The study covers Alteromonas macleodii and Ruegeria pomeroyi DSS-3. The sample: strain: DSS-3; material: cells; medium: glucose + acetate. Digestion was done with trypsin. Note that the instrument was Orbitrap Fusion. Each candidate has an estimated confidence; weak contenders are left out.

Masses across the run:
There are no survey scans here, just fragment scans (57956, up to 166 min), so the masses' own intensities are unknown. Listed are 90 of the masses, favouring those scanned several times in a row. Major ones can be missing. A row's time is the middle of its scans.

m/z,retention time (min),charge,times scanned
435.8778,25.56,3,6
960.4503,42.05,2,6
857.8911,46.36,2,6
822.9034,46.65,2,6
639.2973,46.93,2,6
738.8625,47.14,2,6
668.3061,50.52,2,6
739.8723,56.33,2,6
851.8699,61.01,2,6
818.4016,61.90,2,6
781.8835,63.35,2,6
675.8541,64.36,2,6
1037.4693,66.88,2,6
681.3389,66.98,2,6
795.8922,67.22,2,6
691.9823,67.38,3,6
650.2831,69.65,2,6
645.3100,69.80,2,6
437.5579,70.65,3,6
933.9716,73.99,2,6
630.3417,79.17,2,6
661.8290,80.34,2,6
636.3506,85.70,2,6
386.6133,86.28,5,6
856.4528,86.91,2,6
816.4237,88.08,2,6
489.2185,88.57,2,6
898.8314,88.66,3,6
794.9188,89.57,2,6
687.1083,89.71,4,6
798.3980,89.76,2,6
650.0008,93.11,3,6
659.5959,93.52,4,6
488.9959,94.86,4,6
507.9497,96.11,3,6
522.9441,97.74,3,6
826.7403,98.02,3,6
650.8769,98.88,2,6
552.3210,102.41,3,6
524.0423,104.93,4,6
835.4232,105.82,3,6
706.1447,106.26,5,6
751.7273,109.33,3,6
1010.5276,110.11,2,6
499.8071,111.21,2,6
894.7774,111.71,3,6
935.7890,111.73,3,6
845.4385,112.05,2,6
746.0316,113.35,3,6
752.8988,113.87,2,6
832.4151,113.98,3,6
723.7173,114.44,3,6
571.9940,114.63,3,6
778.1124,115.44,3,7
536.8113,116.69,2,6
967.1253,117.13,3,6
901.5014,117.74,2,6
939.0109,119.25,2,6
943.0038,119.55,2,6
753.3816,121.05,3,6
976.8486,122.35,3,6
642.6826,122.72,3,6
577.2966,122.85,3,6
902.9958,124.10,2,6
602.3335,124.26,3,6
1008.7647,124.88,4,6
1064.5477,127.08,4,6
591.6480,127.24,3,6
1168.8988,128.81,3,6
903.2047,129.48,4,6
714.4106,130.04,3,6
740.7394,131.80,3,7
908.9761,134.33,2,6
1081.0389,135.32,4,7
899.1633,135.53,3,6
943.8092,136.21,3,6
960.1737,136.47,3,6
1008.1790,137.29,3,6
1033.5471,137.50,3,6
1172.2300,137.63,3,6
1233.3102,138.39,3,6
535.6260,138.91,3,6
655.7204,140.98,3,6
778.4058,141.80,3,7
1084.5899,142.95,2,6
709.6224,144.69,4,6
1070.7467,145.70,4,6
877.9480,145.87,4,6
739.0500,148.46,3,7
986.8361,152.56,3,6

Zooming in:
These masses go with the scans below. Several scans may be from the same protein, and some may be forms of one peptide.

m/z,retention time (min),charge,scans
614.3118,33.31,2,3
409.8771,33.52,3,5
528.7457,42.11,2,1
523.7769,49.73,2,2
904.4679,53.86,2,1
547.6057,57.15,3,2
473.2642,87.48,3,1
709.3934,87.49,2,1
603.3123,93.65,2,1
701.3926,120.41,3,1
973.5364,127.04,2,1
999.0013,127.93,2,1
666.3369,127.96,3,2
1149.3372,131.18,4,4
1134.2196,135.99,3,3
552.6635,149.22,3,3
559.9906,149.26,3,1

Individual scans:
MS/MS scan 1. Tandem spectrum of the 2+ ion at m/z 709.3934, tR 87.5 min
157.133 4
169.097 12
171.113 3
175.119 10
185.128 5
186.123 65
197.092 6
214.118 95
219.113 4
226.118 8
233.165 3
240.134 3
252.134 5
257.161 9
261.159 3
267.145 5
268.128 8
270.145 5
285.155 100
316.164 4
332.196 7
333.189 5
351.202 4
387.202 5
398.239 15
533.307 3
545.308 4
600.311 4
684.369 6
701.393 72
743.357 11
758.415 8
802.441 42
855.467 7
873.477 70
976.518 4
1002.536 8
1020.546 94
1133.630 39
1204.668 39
Candidates:
#1 NVALFATPATVASR (99%)
Protein: Glutamate racemase (murI, Q5LS93)
Annotation: 157.133 (AL-CO internal), 169.097 (PA internal), 171.113 (VA internal), 175.119 (y1), 185.128 (AL internal), 186.123 (a2), 197.092 (b2-NH3), 214.118 (b2), 219.113 (FA internal), 233.165 (LF-CO internal), 252.134 (ATP-H2O internal), 257.161 (a3), 261.159 (LF internal), 267.145 (b3-H2O), 268.128 (b3-NH3), 270.145 (ATP internal), 285.155 (b3), 316.164 (y3-NH3), 332.196 (ALF internal), 333.189 (y3), 351.202 (y7++), 398.239 (b4), 533.307 (y5), 545.308 (b5), 684.369 (y7-NH3), 701.393 (y7), 802.441 (y8), 855.467 (y9-H2O), 873.477 (y9), 1002.536 (y10-H2O), 1020.546 (y10), 1133.630 (y11), 1204.668 (y12)

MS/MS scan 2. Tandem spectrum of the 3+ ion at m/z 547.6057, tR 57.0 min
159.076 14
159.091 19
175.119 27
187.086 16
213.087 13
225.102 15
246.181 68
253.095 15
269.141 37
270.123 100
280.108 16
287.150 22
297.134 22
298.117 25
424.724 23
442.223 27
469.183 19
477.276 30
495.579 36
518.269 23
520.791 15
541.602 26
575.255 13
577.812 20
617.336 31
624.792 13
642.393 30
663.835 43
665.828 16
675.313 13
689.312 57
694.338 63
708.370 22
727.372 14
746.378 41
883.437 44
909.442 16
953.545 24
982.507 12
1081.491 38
Candidates:
#1 QWGDNSPPREVEVK (90%)
Protein: Glutamate racemase (murI, Q5LS93)
Annotation: 159.091 (imm W), 246.181 (y2), 287.150 (a2), 297.134 (b2-H2O), 298.117 (b2-NH3), 469.183 (b4-H2O), 477.276 (y8++), 520.791 (y9++), 541.602 (prec-H2O+++), 575.255 (b10-H2O++), 577.812 (y10++), 624.792 (b11-H2O++), 663.835 (y12++), 689.312 (b12-H2O++), 708.370 (PPREVE internal), 953.545 (y8)

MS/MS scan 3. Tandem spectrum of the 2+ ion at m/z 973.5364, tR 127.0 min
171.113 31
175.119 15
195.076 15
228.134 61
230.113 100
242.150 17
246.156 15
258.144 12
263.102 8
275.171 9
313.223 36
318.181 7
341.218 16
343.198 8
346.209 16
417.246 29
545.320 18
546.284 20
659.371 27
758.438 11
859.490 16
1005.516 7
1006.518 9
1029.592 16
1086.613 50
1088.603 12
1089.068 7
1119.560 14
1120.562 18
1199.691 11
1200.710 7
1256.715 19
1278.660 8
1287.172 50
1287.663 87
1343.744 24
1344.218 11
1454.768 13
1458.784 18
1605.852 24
Candidates:
#1 AVGIFDSGLGGLTVLEAAQK (99%)
Protein: Glutamate racemase (murI, Q5LS93)
Annotation: 171.113 (b2), 228.134 (b3), 258.144 (y2-NH3), 263.102 (FD internal), 275.171 (y2), 313.223 (a4), 318.181 (GIF internal), 341.218 (b4), 346.209 (y3), 417.246 (y4), 546.284 (y5), 659.371 (y6), 758.438 (y7), 859.490 (y8), 1029.592 (y10), 1086.613 (y11), 1199.691 (y12), 1256.715 (y13), 1343.744 (y14), 1458.784 (y15), 1605.852 (y16)
Apparently also in the isolation window: TQIPSNVLTTRENLLDNPTFDLWAR (3+, m/z 972.17): 175.119 (y1), 230.113 (b2), 246.156 (y2), 343.198 (b3), 545.320 (y4), 1005.516 (y8), 1119.560 (y9)

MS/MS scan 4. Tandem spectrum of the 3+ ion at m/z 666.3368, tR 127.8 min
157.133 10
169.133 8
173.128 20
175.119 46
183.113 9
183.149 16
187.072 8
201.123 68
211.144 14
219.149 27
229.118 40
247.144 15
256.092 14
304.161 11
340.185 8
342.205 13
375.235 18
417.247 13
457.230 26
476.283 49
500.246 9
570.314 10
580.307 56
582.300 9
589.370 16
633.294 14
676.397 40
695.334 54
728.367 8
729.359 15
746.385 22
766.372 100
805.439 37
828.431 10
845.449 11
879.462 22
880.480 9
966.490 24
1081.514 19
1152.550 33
Candidates:
#1 VFSQGNLVADSLADYLER (99%)
Protein: Glutamate racemase (murI, Q5LS93)
Annotation: 173.128 (SL-CO internal), 175.119 (y1), 183.113 (SL-H2O internal), 187.072 (AD internal), 201.123 (SL internal), 219.149 (a2), 247.144 (b2), 304.161 (y2), 417.247 (y3), 580.307 (y4), 633.294 (b6), 695.334 (y5), 728.367 (b7-H2O), 729.359 (b7-NH3), 746.385 (b7), 766.372 (y6), 828.431 (b8-NH3), 845.449 (b8), 879.462 (y7), 966.490 (y8), 1081.514 (y9), 1152.550 (y10)
Apparently also in the isolation window: DLLDIKPLGKPVPIEEVESITSIR (4+, m/z 666.13): 229.118 (b2), 342.205 (b3), 375.235 (y3), 457.230 (b4), 476.283 (y4), 570.314 (b5), 589.370 (y5), 676.397 (y6), 805.439 (y7)

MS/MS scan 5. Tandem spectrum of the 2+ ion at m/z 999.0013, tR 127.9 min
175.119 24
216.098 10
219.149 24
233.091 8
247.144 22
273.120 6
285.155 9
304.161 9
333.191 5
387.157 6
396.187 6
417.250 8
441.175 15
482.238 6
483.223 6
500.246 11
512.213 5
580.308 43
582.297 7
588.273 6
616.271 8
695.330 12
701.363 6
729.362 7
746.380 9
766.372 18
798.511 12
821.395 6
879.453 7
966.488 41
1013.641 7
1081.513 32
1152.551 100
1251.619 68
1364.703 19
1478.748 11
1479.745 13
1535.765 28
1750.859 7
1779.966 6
Same neutral mass as scan 4, in a different charge state and at about the same time. Shared peaks include that scan's y3, y4, y5, y6, y7, y8, y9 and y10.
Candidates:
#1 VFSQGNLVADSLADYLER (99%)
Protein: Glutamate racemase (murI, Q5LS93)
Annotation: 175.119 (y1), 216.098 (SQ internal), 219.149 (a2), 247.144 (b2), 273.120 (SQG internal), 285.155 (GNL internal), 304.161 (y2), 417.250 (y3), 580.308 (y4), 616.271 (b6-NH3), 695.330 (y5), 729.362 (b7-NH3), 746.380 (b7), 766.372 (y6), 879.453 (y7), 966.488 (y8), 1081.513 (y9), 1152.551 (y10), 1251.619 (y11), 1364.703 (y12), 1478.748 (y13), 1479.745 (y13 13C), 1535.765 (y14), 1750.859 (y16)

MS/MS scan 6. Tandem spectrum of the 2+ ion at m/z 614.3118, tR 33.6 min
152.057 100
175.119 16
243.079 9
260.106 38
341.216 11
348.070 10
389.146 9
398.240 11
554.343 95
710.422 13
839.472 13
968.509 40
Candidates:
#1 MQEEGVPPGKR (99%)
Protein: Glutamate racemase (murI, Q5LS93)
Annotation: 175.119 (y1), 243.079 (b2-NH3), 260.106 (b2), 389.146 (b3), 554.343 (y5), 710.422 (y7), 839.472 (y8), 968.509 (y9)

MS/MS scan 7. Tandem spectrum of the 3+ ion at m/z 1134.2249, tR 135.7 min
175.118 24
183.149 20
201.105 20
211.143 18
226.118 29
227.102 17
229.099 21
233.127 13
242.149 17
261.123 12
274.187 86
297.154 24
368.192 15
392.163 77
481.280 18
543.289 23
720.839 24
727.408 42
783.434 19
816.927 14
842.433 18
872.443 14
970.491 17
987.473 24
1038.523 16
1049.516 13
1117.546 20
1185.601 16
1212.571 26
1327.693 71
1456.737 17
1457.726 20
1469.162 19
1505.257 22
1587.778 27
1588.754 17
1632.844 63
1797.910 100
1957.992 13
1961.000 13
Candidates:
#1 MPYPQAAILGC[Carbamidomethyl]THYPLMEPIFQDALGPDVR (99%)
Protein: Glutamate racemase (murI, Q5LS93)
Annotation: 175.118 (y1), 183.149 (PL-CO internal), 201.105 (a2), 211.143 (PL internal), 226.118 (PQ internal), 227.102 (EP internal), 229.099 (b2), 233.127 (PY-CO internal), 242.149 (ALG internal), 261.123 (PY internal), 274.187 (y2), 297.154 (PQA internal), 368.192 (PQAA internal), 392.163 (b3), 543.289 (y5), 720.839 (b13++), 727.408 (y7), 842.433 (y8), 970.491 (y9), 1049.516 (y18++), 1327.693 (y12), 1456.737 (y13), 1505.257 (y27++), 1587.778 (y14), 1797.910 (y16)

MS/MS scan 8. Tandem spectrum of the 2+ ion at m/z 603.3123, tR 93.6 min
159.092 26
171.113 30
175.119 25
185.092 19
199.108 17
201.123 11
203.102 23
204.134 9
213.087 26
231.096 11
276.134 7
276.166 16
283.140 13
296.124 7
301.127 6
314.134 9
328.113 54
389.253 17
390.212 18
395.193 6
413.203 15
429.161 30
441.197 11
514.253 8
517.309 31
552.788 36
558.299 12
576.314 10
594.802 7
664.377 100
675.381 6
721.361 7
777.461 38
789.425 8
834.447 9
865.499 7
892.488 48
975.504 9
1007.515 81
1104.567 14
Candidates:
#1 TPDDIFQLTR (99%)
Protein: Glutamate racemase (murI, Q5LS93)
Annotation: 171.113 (a2), 175.119 (y1), 185.092 (PD-CO internal), 199.108 (b2), 213.087 (PD internal), 276.134 (FQ internal), 276.166 (y2), 296.124 (b3-H2O), 314.134 (b3), 328.113 (PDD internal), 389.253 (y3), 429.161 (b4), 441.197 (PDDI internal), 517.309 (y4), 552.788 (y9++), 594.802 (prec-NH3++), 664.377 (y5), 777.461 (y6), 892.488 (y7), 1007.515 (y8), 1104.567 (y9)

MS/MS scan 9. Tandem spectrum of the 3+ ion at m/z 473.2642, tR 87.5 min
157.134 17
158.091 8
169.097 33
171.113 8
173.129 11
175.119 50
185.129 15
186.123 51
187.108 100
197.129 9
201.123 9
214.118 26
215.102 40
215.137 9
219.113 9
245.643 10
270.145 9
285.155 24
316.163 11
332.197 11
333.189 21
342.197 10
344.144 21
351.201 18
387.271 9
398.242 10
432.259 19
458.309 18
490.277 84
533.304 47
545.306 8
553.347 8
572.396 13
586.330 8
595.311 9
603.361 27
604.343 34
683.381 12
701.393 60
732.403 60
Same neutral mass as scan 1, in a different charge state and at about the same time. The peaks in common include scan 1's b3, b4, b5, y1, y3, y5, y7 and y7++.
Candidates:
#1 NVALFATPATVASR (99%)
Protein: Glutamate racemase (murI, Q5LS93)
Annotation: 157.134 (AL-CO internal), 158.091 (y1-NH3), 169.097 (PA internal), 171.113 (VA internal), 173.129 (TV-CO internal), 175.119 (y1), 185.129 (AL internal), 186.123 (a2), 201.123 (TV internal), 214.118 (b2), 219.113 (FA internal), 270.145 (ATP internal), 285.155 (b3), 316.163 (y3-NH3), 332.197 (ALF internal), 333.189 (y3), 342.197 (y7-H2O++), 351.201 (y7++), 398.242 (b4), 432.259 (y4), 533.304 (y5), 545.306 (b5), 586.330 (y6-H2O), 604.343 (y6), 683.381 (y7-H2O), 701.393 (y7)
Apparently also in the isolation window: DVELPAFR (2+, m/z 473.75): 215.102 (b2), 344.144 (b3), 490.277 (y4), 603.361 (y5), 732.403 (y6)

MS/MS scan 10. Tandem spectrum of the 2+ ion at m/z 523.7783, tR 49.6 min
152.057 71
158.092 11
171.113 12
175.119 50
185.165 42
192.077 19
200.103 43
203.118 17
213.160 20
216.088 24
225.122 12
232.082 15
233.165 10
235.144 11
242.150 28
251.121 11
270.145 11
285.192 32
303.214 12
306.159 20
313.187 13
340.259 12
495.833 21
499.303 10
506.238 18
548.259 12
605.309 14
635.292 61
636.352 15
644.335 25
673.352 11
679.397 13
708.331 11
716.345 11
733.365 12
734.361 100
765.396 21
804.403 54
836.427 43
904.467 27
Candidates:
#1 IQAQVAEMR picked at isotope +1 (99%)
Protein: Dynamin N-terminal domain-containing protein (SPO1069, Q5LUI5)
Annotation: 158.092 (y1-NH3), 175.119 (y1), 225.122 (b2-NH3), 242.150 (b2), 285.192 (a3), 306.159 (y2), 313.187 (b3), 506.238 (y4), 605.309 (y5), 716.345 (y6-NH3), 733.365 (y6), 804.403 (y7)

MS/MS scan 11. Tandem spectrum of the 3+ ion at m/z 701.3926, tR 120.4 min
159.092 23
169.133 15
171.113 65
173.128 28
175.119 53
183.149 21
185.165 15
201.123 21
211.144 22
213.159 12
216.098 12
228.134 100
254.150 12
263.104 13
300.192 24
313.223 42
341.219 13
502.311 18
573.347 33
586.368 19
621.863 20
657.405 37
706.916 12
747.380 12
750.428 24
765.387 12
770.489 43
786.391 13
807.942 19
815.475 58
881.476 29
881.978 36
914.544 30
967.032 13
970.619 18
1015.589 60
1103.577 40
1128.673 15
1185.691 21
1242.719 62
Relative to scan 3, this peptide measures about 156.10 Da heavier. Recurring here: that scan's b2, b3 and b4. Moved by the same mass: scan 3's y3 to 502.311 (y4 here), y4 to 573.347 (y5 here), y6 to 815.475 (y7 here), y7 to 914.544 (y8 here), y8 to 1015.589 (y9 here).
Candidates:
#1 AVGIFDSGLGGLTVLEAAQKR (99%)
Protein: Glutamate racemase (murI, Q5LS93)
Annotation: 171.113 (b2), 173.128 (TV-CO internal), 175.119 (y1), 185.165 (VL-CO internal), 201.123 (TV internal), 213.159 (VL internal), 228.134 (b3), 263.104 (FD internal), 313.223 (a4), 341.219 (b4), 502.311 (y4), 573.347 (y5), 621.863 (y12++), 706.916 (y14++), 750.428 (y15++), 807.942 (y16++), 815.475 (y7), 881.476 (y17++), 881.978 (y17++ 13C), 914.544 (y8), 1015.589 (y9), 1128.673 (y10), 1185.691 (y11), 1242.719 (y12)

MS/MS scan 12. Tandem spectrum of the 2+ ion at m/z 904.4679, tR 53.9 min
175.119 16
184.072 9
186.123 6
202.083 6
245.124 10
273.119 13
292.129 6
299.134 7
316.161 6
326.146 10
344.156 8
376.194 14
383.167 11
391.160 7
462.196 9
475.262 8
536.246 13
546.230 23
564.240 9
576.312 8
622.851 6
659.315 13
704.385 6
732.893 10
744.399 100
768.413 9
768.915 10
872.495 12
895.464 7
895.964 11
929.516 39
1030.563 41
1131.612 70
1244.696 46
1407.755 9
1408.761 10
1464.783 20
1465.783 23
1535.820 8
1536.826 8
Candidates:
#1 GSGAAGYLTTGKPATVSNR (99%)
Protein: Glutamate racemase (murI, Q5LS93)
Annotation: 175.119 (y1), 184.072 (b3-H2O), 186.123 (GK internal), 202.083 (b3), 245.124 (a4), 273.119 (b4), 292.129 (AGY internal), 316.161 (a5), 326.146 (b5-H2O), 344.156 (b5), 376.194 (y3), 383.167 (b6-H2O), 475.262 (y4), 536.246 (a7), 546.230 (b7-H2O), 564.240 (b7), 576.312 (y5), 622.851 (y12++), 659.315 (b8-H2O), 704.385 (y13++), 732.893 (y14++), 744.399 (y7), 768.413 (y15++), 768.915 (y15++ 13C), 872.495 (y8), 895.464 (prec-H2O++), 895.964 (prec-NH3++), 929.516 (y9), 1030.563 (y10), 1131.612 (y11), 1244.696 (y12), 1407.755 (y13), 1408.761 (y13 13C), 1464.783 (y14), 1465.783 (y14 13C), 1535.820 (y15), 1536.826 (y15 13C)

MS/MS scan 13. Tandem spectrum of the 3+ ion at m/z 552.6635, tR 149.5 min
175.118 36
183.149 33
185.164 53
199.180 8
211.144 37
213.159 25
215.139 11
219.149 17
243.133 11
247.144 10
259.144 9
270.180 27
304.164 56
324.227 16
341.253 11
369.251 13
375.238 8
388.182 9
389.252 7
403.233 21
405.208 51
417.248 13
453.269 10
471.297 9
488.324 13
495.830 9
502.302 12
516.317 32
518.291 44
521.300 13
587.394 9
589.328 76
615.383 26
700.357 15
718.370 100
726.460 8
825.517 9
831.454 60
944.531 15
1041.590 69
Candidates:
#1 VLGVFVPLIEALTER (99%)
Protein: Glutamate racemase (murI, Q5LS93)
Annotation: 175.118 (y1), 183.149 (PL-CO internal), 185.164 (a2), 211.144 (PL internal), 213.159 (b2), 215.139 (LT internal), 219.149 (VF-CO internal), 243.133 (IE internal), 247.144 (VF internal), 270.180 (b3), 304.164 (y2), 324.227 (PLI internal), 341.253 (a4), 369.251 (b4), 388.182 (y3-NH3), 403.233 (GVFV internal), 405.208 (y3), 417.248 (LGVF internal), 453.269 (PLIE internal), 488.324 (a5), 516.317 (b5), 518.291 (y4), 521.300 (y9++), 587.394 (a6), 589.328 (y5), 615.383 (b6), 700.357 (y6-H2O), 718.370 (y6), 825.517 (b8), 831.454 (y7), 944.531 (y8), 1041.590 (y9)

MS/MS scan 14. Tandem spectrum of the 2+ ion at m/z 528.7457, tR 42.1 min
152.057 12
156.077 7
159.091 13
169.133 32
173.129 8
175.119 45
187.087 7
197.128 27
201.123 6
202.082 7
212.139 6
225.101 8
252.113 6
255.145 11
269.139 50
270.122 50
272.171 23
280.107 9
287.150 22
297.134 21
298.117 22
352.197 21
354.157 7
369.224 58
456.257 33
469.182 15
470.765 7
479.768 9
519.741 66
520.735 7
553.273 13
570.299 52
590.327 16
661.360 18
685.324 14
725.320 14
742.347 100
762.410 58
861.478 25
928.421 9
Candidates:
#1 QWGDNSPPR (99%)
Protein: Glutamate racemase (murI, Q5LS93)
Annotation: 159.091 (imm W), 175.119 (y1), 202.082 (NS internal), 255.145 (y2-NH3), 272.171 (y2), 287.150 (a2), 297.134 (b2-H2O), 298.117 (b2-NH3), 352.197 (y3-NH3), 354.157 (b3-H2O), 369.224 (y3), 456.257 (y4), 469.182 (b4-H2O), 519.741 (prec-H2O++), 553.273 (y5-NH3), 570.299 (y5), 685.324 (y6), 725.320 (y7-NH3), 742.347 (y7), 928.421 (y8)
Apparently also in the isolation window: VPVTATAGVSR (2+, m/z 529.30): 197.128 (b2), 590.327 (y6), 661.360 (y7), 762.410 (y8), 861.478 (y9)

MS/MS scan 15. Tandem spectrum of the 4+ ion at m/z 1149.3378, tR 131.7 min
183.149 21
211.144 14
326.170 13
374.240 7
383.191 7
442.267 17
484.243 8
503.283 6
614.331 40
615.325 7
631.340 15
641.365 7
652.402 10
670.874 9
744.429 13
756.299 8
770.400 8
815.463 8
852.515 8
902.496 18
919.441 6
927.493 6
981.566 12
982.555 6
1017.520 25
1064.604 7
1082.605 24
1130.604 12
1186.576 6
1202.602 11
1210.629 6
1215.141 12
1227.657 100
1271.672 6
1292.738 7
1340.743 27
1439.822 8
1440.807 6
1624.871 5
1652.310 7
Candidates: unassigned

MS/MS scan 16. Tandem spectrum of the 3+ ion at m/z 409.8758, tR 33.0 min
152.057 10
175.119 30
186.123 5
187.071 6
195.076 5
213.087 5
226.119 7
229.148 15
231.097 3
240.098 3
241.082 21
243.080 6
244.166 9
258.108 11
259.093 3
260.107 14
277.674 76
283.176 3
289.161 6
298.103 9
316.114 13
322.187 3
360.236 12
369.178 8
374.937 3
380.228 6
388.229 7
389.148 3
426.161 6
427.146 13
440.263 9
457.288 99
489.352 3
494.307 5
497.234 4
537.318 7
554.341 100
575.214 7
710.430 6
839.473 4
The same neutral mass as scan 6, in a different charge state. Recurring here: that scan's b2, b3, y1, y5, y7 and y8.
Candidates:
#1 MQEEGVPPGKR (99%)
Protein: Glutamate racemase (murI, Q5LS93)
Annotation: 175.119 (y1), 186.123 (GK internal), 187.071 (EG internal), 229.148 (y4++), 231.097 (EE-CO internal), 240.098 (QE-H2O internal), 241.082 (EE-H2O internal), 243.080 (b2-NH3), 258.108 (QE internal), 259.093 (EE internal), 260.107 (b2), 277.674 (y5++), 283.176 (PGK internal), 298.103 (EEG-H2O internal), 316.114 (EEG internal), 360.236 (y3), 380.228 (PPGK internal), 389.148 (b3), 440.263 (y4-NH3), 457.288 (y4), 537.318 (y5-NH3), 554.341 (y5), 575.214 (b5), 710.430 (y7), 839.473 (y8)

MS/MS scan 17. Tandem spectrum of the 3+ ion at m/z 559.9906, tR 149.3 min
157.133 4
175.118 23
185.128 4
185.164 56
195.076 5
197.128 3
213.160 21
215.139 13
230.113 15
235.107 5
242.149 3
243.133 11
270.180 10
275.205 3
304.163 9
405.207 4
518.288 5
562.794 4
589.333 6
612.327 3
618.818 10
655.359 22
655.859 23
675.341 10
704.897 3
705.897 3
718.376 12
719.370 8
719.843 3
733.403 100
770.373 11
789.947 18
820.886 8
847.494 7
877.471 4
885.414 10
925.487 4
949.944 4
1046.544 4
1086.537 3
Candidates: not identified

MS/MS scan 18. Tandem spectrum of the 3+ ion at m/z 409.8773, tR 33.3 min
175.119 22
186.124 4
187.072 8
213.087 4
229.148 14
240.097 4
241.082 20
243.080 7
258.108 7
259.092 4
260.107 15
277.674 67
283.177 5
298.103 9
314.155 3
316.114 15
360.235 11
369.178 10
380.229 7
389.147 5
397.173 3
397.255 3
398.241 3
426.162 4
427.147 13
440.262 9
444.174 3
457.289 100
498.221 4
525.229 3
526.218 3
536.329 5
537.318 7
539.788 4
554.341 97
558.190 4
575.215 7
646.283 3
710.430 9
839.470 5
The same neutral mass as scan 6, in a different charge state and at about the same time. The peaks in common include scan 6's b2, b3, y1, y5, y7 and y8.
Candidates:
#1 MQEEGVPPGKR (99%)
Protein: Glutamate racemase (murI, Q5LS93)
Annotation: 175.119 (y1), 186.124 (GK internal), 187.072 (EG internal), 229.148 (y4++), 240.097 (QE-H2O internal), 241.082 (EE-H2O internal), 243.080 (b2-NH3), 258.108 (QE internal), 259.092 (EE internal), 260.107 (b2), 277.674 (y5++), 283.177 (PGK internal), 298.103 (EEG-H2O internal), 316.114 (EEG internal), 360.235 (y3), 380.229 (PPGK internal), 389.147 (b3), 440.262 (y4-NH3), 444.174 (QEEG internal), 457.289 (y4), 537.318 (y5-NH3), 539.788 (y10-H2O++), 554.341 (y5), 558.190 (b5-NH3), 575.215 (b5), 710.430 (y7), 839.470 (y8)

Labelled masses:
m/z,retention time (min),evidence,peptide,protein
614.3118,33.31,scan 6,MQEEGVPPGKR,murI
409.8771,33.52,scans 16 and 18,MQEEGVPPGKR,murI
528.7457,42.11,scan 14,QWGDNSPPR,murI
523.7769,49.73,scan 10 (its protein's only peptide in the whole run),IQAQVAEMR picked at isotope +1,Dynamin N-terminal domain-containing protein (Q5LUI5) (rests on one peptide)
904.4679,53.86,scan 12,GSGAAGYLTTGKPATVSNR,murI
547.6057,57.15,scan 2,QWGDNSPPREVEVK,murI
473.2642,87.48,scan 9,NVALFATPATVASR,murI
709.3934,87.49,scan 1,NVALFATPATVASR,murI
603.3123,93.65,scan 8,TPDDIFQLTR,murI
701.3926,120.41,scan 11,AVGIFDSGLGGLTVLEAAQKR,murI
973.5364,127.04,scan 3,AVGIFDSGLGGLTVLEAAQK,murI
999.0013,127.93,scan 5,VFSQGNLVADSLADYLER,murI
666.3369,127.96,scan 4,VFSQGNLVADSLADYLER,murI
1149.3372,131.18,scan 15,unknown,-
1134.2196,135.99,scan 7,MPYPQAAILGC[Carbamidomethyl]THYPLMEPIFQDALGPDVR,murI
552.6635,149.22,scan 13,VLGVFVPLIEALTER,murI
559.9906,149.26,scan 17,unknown,-

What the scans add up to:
- Scans 1, 2, 3, 4, 5, 6, 7, 8, 9, 11, 12, 13, 14, 16 and 18: 11 peptides of Glutamate racemase (murI, Q5LS93). These scans cover residues 2-22, 43-52, 81-134, 184-231 and 237-255 of its 269 residues.